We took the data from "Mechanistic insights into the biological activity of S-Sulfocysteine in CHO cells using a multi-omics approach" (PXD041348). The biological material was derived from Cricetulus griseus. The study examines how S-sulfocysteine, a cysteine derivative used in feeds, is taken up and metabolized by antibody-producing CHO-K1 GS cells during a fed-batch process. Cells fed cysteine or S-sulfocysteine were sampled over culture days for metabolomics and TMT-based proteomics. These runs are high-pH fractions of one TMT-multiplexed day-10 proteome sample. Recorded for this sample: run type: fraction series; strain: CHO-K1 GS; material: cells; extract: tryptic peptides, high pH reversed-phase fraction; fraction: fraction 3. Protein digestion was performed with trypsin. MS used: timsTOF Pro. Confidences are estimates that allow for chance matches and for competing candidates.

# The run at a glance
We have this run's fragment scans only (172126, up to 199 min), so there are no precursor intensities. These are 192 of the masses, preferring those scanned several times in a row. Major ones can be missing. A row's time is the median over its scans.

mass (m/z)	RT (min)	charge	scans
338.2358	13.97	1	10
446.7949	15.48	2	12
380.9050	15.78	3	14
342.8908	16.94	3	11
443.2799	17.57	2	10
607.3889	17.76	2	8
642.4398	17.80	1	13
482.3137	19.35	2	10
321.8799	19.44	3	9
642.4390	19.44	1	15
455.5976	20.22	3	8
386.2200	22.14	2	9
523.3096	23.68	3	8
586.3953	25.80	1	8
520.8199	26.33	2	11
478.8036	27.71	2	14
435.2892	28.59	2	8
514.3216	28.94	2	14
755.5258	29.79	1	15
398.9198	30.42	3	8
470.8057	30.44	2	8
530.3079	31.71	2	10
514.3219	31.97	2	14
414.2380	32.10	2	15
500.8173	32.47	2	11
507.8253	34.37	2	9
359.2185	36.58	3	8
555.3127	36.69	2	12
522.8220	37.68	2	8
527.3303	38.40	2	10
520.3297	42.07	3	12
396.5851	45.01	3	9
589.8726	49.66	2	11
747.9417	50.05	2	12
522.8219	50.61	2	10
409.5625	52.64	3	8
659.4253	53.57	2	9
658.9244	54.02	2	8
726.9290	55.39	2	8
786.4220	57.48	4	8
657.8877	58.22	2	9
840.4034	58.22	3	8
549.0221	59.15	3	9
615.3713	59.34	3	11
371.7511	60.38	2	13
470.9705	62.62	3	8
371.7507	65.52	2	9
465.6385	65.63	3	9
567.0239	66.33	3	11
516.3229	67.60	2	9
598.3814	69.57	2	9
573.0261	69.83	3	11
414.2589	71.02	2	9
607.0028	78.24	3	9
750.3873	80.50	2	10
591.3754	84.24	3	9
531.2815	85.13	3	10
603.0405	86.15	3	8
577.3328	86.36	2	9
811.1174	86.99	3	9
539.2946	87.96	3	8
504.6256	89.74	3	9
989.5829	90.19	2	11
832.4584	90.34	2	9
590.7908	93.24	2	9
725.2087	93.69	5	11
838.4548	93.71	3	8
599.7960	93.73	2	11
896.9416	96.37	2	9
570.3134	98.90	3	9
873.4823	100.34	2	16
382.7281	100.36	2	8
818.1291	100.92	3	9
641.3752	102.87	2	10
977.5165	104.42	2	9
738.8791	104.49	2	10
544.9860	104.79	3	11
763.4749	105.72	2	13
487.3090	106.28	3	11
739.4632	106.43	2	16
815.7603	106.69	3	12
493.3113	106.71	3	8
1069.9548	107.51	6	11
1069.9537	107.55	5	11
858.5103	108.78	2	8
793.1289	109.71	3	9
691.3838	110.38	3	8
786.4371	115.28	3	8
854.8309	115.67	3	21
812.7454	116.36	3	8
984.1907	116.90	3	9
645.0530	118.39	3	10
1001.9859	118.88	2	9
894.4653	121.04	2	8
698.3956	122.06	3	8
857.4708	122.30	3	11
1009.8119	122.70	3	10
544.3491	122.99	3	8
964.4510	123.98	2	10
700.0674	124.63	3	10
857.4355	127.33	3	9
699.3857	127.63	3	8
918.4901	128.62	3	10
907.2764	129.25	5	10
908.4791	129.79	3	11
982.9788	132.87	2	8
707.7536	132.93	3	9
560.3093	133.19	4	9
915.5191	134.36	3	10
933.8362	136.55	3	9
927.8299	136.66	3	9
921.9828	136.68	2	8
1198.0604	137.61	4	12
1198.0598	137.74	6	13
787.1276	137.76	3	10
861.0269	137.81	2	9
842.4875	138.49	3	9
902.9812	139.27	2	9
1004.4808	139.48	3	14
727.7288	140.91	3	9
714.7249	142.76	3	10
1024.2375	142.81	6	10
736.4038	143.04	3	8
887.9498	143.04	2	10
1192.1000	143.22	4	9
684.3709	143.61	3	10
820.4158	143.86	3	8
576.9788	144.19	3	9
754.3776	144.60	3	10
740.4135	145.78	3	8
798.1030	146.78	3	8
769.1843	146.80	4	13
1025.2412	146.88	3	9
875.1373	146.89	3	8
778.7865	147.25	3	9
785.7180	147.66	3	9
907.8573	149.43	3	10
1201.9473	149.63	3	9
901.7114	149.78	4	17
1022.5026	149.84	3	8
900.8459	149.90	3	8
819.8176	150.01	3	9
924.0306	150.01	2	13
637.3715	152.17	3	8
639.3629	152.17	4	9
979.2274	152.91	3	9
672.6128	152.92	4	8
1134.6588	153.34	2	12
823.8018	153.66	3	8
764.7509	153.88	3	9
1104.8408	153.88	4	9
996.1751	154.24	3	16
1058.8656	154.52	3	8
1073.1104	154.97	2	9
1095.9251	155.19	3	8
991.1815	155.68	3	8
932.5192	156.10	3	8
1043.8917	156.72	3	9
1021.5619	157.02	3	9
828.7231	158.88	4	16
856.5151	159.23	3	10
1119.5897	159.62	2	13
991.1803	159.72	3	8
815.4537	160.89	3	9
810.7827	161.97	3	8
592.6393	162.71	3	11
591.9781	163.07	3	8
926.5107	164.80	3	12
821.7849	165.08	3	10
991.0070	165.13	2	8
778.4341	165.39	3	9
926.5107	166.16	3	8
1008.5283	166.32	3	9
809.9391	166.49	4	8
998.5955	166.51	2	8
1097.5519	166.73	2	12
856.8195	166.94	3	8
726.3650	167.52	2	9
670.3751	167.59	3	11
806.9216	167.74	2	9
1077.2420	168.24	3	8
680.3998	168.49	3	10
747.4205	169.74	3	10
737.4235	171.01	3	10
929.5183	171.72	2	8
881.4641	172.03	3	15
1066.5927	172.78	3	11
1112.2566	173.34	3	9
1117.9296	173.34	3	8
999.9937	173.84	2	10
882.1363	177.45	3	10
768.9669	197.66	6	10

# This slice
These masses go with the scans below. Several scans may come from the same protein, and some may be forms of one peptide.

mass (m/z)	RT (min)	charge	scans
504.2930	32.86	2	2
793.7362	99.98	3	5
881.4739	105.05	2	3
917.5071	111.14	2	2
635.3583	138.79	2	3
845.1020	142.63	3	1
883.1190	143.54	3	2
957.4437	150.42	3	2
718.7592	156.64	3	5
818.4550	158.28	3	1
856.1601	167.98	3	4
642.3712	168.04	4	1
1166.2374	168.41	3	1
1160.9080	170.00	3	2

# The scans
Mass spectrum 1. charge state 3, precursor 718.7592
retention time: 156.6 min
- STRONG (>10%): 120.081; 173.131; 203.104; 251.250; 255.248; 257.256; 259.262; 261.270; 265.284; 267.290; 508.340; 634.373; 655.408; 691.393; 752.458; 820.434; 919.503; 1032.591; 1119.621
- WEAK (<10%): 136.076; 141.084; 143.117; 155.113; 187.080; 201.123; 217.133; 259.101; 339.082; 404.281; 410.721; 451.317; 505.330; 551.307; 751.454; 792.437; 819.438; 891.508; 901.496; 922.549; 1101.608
Ions assigned:
  451.317 y1
  508.340 y2
  655.408 y3
  752.458 y4
  404.281 b1
  505.330 b2
  634.373 b3
  691.393 b4
  820.434 b5
  919.503 b6
  1032.591 b7
  1119.621 b8
  901.496 b6-18
  1101.608 b8-18
  792.437 a5
  891.508 a6
  120.081 imm. F
Putative peptide: [TMTpro]-VTEGEVISLGLPFGK[TMTpro]
Conf.: firm

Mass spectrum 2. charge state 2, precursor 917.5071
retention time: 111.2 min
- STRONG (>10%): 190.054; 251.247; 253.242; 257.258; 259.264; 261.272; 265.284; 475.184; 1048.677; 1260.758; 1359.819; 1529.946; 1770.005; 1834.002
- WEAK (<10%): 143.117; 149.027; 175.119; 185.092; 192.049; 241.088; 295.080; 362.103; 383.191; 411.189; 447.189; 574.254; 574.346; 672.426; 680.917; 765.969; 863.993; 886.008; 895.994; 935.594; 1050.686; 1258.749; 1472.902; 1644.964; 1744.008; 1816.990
Ions assigned:
  175.119 y1
  935.594 y6
  1048.677 y7
  1260.758 y9
  1359.819 y10
  1472.902 y11
  1529.946 y12
  1644.964 y13
  190.054 b1
  362.103 b3
  475.184 b4
  574.254 b5
  411.189 b4-64
  447.189 a4
  1834.002 parent
Putative peptide: [Acetyl]-M[Oxidation]DGIVPDIAVGTK[TMTpro]R
Conf.: firm

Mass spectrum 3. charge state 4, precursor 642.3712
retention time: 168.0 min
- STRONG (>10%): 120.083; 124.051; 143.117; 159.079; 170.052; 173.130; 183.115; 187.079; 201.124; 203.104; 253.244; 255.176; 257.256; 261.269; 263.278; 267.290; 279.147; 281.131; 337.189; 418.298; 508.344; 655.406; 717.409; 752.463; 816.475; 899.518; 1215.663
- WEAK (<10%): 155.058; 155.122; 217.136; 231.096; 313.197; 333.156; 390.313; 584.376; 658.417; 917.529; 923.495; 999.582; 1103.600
Relative to scan 1, this peptide measures about 412.20 Da heavier. Recurring here: that scan's y2, y3 and y4. Shifted by that mass: that scan's b1 to 816.475 (b5 here), b2 to 917.529 (b6 here), b4 to 1103.600 (b8 here).
Ions assigned:
  508.344 y2
  655.406 y3
  752.463 y4
  418.298 b1
  717.409 b4
  816.475 b5
  917.529 b6
  1103.600 b8
  584.376 b3-18
  899.518 b6-18
  120.083 imm. F
Putative peptide: [TMTpro]-LPSDVTEGEVISLGLPFGK[TMTpro]
Conf.: good

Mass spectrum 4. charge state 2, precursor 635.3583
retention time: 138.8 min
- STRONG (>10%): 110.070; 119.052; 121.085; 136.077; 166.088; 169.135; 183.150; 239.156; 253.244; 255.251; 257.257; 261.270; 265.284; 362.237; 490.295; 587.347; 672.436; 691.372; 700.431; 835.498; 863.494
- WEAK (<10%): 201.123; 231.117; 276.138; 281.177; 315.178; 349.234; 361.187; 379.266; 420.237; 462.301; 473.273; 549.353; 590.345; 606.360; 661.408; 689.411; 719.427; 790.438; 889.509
Ions assigned:
  166.088 y1
  362.237 b1
  490.295 b2
  587.347 b3
  700.431 b4
  863.494 b5
  473.273 b2-17
  462.301 a2
  672.436 a4
  835.498 a5
  136.077 imm. Y
Putative peptide: [TMTpro]-GQPIYIQF
Conf.: tentative
Runners-up: [TMTpro]-GQPIYLQF [tentative]

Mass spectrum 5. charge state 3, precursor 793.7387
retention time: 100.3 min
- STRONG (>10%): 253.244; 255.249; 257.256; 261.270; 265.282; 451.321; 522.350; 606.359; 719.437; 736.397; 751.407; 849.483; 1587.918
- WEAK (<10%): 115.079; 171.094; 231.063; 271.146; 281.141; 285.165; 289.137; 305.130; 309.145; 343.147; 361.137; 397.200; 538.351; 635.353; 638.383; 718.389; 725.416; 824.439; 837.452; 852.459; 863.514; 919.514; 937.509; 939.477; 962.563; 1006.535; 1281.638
Ions assigned:
  451.321 y1
  538.351 y2
  824.439 y5
  606.359 b3
  719.437 b4
  937.509 b6
  1006.535 b7-18
  1281.638 b10-18
Putative peptide: [TMTpro]-GPFIMSSSTSAANGNDSK[TMTpro]
Conf.: good

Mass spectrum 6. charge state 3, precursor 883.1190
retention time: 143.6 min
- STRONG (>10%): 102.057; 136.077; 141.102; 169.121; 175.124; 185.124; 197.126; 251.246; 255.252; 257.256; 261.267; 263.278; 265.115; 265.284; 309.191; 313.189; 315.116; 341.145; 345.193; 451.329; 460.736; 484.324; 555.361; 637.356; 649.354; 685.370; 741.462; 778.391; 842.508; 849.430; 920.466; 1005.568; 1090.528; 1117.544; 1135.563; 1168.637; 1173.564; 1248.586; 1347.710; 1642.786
Ions assigned:
  484.324 y4
  555.361 y5
  741.462 y7
  842.508 y8
  1005.568 y9
  1168.637 y10
  649.354 b3
  778.391 b4
  849.430 b5
  920.466 b6
  1135.563 b8
  1642.786 b12
  1117.544 b8-18
  1248.586 b9-18
  136.077 imm. Y
Putative peptide: [TMTpro]-NTEEAANTMVNYYTSVAPVLR
Conf.: firm

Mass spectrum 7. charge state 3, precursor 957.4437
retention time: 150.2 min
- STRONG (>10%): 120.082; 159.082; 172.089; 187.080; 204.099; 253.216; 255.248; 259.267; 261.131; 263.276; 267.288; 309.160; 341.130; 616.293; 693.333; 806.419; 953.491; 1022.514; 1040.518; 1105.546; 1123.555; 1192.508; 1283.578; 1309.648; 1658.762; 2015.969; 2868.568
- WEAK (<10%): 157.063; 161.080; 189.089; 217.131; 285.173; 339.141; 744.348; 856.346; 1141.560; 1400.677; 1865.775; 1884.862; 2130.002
Ions assigned:
  204.099 y2
  693.333 b4
  806.419 b5
  953.491 b6
  1040.518 b7
  1141.560 b8
  1400.677 b10
  1658.762 b13
  2015.969 b16
  1022.514 b7-18
  1123.555 b8-18
  1283.578 b9-18
  1884.862 b15-18
  2130.002 b17-17
  120.082 imm. F
Putative peptide: [TMTpro]-GSDELFSTC[Carbamidomethyl]VSNGPFIMSSSTSAAN
Conf.: good

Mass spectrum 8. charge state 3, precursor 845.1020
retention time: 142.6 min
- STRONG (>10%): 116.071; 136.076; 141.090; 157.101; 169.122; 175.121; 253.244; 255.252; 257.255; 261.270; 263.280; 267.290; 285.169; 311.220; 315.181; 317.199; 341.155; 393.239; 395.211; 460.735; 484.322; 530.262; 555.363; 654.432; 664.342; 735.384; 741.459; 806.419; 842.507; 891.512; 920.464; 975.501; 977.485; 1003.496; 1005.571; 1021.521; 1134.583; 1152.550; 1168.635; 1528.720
Against scan 6, this peptide measures about 114.05 Da lighter. The peaks in common include scan 6's y4, y5, y7, y8, y9 and y10. Moved by the same mass: that scan's b4 to 664.342 (b3 here), b5 to 735.384 (b4 here), b6 to 806.419 (b5 here), b8 to 1021.521 (b7 here), b12 to 1528.720 (b11 here).
Ions assigned:
  175.121 y1
  484.322 y4
  555.363 y5
  654.432 y6
  741.459 y7
  842.507 y8
  1005.571 y9
  1168.635 y10
  664.342 b3
  735.384 b4
  806.419 b5
  920.464 b6
  1021.521 b7
  1152.550 b8
  1528.720 b11
  1003.496 b7-18
  136.076 imm. Y
Putative peptide: [TMTpro]-TEEAANTMVNYYTSVAPVLR
Conf.: firm

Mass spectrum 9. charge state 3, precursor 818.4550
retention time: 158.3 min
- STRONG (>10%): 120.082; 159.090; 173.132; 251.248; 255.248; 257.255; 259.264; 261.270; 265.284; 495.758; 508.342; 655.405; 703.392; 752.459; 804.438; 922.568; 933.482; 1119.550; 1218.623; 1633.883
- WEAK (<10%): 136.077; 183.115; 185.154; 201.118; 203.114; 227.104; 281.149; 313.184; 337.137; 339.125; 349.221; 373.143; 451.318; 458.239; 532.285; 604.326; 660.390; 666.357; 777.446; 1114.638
Relative to scan 3, this peptide measures about 113.11 Da lighter. Shared peaks include that scan's y2, y3 and y4.
Ions assigned:
  451.318 y1
  508.342 y2
  655.405 y3
  752.459 y4
  922.568 y6
  604.326 b3
  703.392 b4
  804.438 b5
  933.482 b6
  1119.550 b8
  1218.623 b9
  120.082 imm. F
Putative peptide: [TMTpro]-PSDVTEGEVISLGLPFGK[TMTpro]
Conf.: good

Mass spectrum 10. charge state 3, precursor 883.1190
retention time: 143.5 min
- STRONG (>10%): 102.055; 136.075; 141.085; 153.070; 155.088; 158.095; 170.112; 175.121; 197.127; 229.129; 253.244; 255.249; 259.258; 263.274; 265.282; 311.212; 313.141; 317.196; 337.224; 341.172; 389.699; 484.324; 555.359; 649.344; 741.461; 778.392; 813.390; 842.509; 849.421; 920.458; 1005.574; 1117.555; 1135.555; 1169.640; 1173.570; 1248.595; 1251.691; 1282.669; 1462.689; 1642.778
Same precursor as scan 6 and at about the same time. Recurring here: scan 6's b6, b8, b12, y4, y5, y7, y8 and y9.
Ions assigned:
  175.121 y1
  484.324 y4
  555.359 y5
  741.461 y7
  842.509 y8
  1005.574 y9
  1282.669 y11
  649.344 b3
  778.392 b4
  849.421 b5
  920.458 b6
  1135.555 b8
  1642.778 b12
  158.095 y1-17
  1117.555 b8-18
  1248.595 b9-18
  1462.689 b11-17
  197.127 internal-PV
  102.055 imm. E
  136.075 imm. Y
Putative peptide: [TMTpro]-NTEEAANTMVNYYTSVAPVLR
Conf.: firm

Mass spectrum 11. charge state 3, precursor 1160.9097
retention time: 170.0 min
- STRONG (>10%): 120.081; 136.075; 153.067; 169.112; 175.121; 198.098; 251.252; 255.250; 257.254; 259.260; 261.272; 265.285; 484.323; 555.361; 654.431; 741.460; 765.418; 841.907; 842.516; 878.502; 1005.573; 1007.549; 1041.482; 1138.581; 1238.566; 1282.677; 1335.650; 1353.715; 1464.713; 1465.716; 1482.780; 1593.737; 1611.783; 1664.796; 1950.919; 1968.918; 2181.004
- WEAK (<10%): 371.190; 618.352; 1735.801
Against scan 6, this peptide measures about 833.37 Da heavier. Shared peaks include scan 6's y4, y5, y7, y8 and y9. Shifted by that mass: scan 6's b4 to 1611.783 (b11 here), b8 to 1968.918 (b15 here).
Ions assigned:
  175.121 y1
  484.323 y4
  555.361 y5
  654.431 y6
  741.460 y7
  842.516 y8
  1005.573 y9
  1282.677 y11
  618.352 b3
  765.418 b4
  878.502 b5
  1007.549 b6
  1138.581 b7
  1611.783 b11
  1968.918 b15
  1335.650 b9-18
  1464.713 b10-18
  1465.716 b10-17
  1593.737 b11-18
  1664.796 b12-18
  1735.801 b13-18
  1950.919 b15-18
  2181.004 b17-18
  120.081 imm. F
  136.075 imm. Y
Putative peptide: [TMTpro]-NQAFIEMNTEEAANTMVNYYTSVAPVLR
Conf.: firm

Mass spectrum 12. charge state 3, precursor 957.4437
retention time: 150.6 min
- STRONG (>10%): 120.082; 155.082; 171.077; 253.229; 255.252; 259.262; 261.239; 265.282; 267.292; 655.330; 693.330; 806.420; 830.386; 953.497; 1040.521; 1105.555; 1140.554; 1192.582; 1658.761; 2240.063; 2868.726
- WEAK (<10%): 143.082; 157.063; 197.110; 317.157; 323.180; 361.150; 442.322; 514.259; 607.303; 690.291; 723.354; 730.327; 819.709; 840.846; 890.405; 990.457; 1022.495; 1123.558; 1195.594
The same precursor as scan 7 and at about the same time. Recurring here: scan 7's b4, b5, b6, b7 and b13.
Ions assigned:
  693.330 b4
  806.420 b5
  953.497 b6
  1040.521 b7
  1658.761 b13
  1123.558 b8-18
  143.082 internal-AA
  155.082 internal-GP
  120.082 imm. F
Putative peptide: [TMTpro]-GSDELFSTC[Carbamidomethyl]VSNGPFIMSSSTSAAN
Conf.: tentative

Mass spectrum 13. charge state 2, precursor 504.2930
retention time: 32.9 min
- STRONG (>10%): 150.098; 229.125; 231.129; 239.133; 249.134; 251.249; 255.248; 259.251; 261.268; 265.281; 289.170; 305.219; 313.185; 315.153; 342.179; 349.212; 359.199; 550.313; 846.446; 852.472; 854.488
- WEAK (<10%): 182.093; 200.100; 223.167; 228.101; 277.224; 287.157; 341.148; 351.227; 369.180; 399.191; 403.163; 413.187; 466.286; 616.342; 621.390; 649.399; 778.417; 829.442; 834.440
Ions assigned:
  359.199 y3
  616.342 y6
  550.313 b3
  342.179 y3-17
Putative peptide: [TMTpro]-STGVPSR
Conf.: good

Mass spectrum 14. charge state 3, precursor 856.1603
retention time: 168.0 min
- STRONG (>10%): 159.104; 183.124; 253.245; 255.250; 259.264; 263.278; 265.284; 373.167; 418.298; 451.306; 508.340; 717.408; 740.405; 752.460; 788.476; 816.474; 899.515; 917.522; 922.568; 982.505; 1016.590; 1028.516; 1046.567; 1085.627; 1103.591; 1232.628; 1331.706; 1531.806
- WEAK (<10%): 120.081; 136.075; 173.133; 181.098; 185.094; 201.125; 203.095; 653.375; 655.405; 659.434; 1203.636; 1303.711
The same neutral mass as scan 3, at another charge and at about the same time. Recurring here: scan 3's b1, b4, b5, b6, b8, y2, y3 and y4.
Ions assigned:
  508.340 y2
  655.405 y3
  752.460 y4
  922.568 y6
  418.298 b1
  717.408 b4
  816.474 b5
  917.522 b6
  1046.567 b7
  1103.591 b8
  1232.628 b9
  1331.706 b10
  1531.806 b12
  899.515 b6-18
  1303.711 a10
  120.081 imm. F
Putative peptide: [TMTpro]-LPSDVTEGEVISLGLPFGK[TMTpro]
Conf.: firm
Probable co-eluting peptide: [TMTpro]-LQLELDSVTGLLNQSDSK[TMTpro] (3+, m/z 856.82): y3 653.375, y4 740.405, b4 788.476, y6 982.505, b6 1016.590

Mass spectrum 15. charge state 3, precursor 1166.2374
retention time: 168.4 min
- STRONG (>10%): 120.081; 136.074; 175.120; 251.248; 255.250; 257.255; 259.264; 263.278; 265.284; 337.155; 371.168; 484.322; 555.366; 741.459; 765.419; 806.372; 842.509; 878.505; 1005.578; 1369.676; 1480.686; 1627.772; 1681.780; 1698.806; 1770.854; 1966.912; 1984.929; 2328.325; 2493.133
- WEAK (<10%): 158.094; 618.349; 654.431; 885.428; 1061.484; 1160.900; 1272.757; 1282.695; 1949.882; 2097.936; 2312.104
Compared with scan 11, this peptide measures about 15.98 Da heavier. The peaks in common include scan 11's y1, y4, y5, y6, y7, y8, y9 and y11. Shifted by that mass: that scan's b11 to 1627.772, b15 to 1984.929.
Ions assigned:
  175.120 y1
  484.322 y4
  555.366 y5
  654.431 y6
  741.459 y7
  842.509 y8
  1005.578 y9
  1282.695 y11
  618.349 b3
  765.419 b4
  878.505 b5
  1369.676 b9
  1627.772 b11
  1698.806 b12
  1984.929 b15
  158.094 y1-17
  1480.686 b10-18
  1681.780 b12-17
  1966.912 b15-18
  2097.936 b16-18
  120.081 imm. F
  136.074 imm. Y
Putative peptide: [TMTpro]-NQAFIEM[Oxidation]NTEEAANTMVNYYTSVAPVLR
Conf.: firm

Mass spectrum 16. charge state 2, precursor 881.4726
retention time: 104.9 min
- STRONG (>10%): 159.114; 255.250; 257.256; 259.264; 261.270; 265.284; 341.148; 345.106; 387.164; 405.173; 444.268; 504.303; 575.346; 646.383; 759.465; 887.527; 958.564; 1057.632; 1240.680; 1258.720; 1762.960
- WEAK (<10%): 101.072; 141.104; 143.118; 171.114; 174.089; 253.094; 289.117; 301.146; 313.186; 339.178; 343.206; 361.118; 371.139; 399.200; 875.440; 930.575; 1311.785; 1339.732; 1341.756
Ions assigned:
  405.173 y4
  575.346 b3
  646.383 b4
  759.465 b5
  887.527 b6
  958.564 b7
  1057.632 b8
  1258.720 b10
  387.164 y4-18
  930.575 a7
  143.118 internal-AV-28
  171.114 internal-AV
  313.186 internal-ALQ
  101.072 imm. Q
Putative peptide: [TMTpro]-AQAALQAVNSVQSGN
Conf.: firm

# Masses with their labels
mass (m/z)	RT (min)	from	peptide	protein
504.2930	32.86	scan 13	[TMTpro]-STGVPSR	Polypyrimidine tract-binding protein 1 (A0A8C2LBW3)
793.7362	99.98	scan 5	[TMTpro]-GPFIMSSSTSAANGNDSK[TMTpro]	Polypyrimidine tract-binding protein 1 (A0A8C2LBW3)
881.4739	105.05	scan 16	[TMTpro]-AQAALQAVNSVQSGN	Polypyrimidine tract-binding protein 1 (A0A8C2LBW3)
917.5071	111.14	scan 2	[Acetyl]-M[Oxidation]DGIVPDIAVGTK[TMTpro]R	Polypyrimidine tract-binding protein 1 (A0A8C2LBW3)
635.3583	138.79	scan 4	[TMTpro]-GQPIYIQF (I or L uncertain)	Polypyrimidine tract-binding protein 1 (A0A8C2LBW3)
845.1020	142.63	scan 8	[TMTpro]-TEEAANTMVNYYTSVAPVLR	Polypyrimidine tract-binding protein 1 (A0A8C2LBW3)
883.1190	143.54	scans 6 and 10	[TMTpro]-NTEEAANTMVNYYTSVAPVLR	Polypyrimidine tract-binding protein 1 (A0A8C2LBW3)
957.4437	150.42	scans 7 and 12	[TMTpro]-GSDELFSTC[Carbamidomethyl]VSNGPFIMSSSTSAAN	Polypyrimidine tract-binding protein 1 (A0A8C2LBW3)
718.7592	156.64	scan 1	[TMTpro]-VTEGEVISLGLPFGK[TMTpro]	Polypyrimidine tract-binding protein 1 (A0A8C2LBW3)
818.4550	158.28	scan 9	[TMTpro]-PSDVTEGEVISLGLPFGK[TMTpro]	Polypyrimidine tract-binding protein 1 (A0A8C2LBW3)
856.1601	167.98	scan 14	[TMTpro]-LPSDVTEGEVISLGLPFGK[TMTpro]	Polypyrimidine tract-binding protein 1 (A0A8C2LBW3)
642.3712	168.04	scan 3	[TMTpro]-LPSDVTEGEVISLGLPFGK[TMTpro]	Polypyrimidine tract-binding protein 1 (A0A8C2LBW3)
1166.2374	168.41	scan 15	[TMTpro]-NQAFIEM[Oxidation]NTEEAANTMVNYYTSVAPVLR	Polypyrimidine tract-binding protein 1 (A0A8C2LBW3)
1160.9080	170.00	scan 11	[TMTpro]-NQAFIEMNTEEAANTMVNYYTSVAPVLR	Polypyrimidine tract-binding protein 1 (A0A8C2LBW3)

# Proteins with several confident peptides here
- Scans 1, 2, 3, 4, 5, 6, 7, 8, 9, 10, 11, 13, 14, 15 and 16: 12 peptides of Polypyrimidine tract-binding protein 1 (LOC113838085, A0A8C2LBW3). These scans cover residues 1-44, 52-58, 65-83, 94-129 and 146-160 of its 555 residues. Scan 12 may belong here too.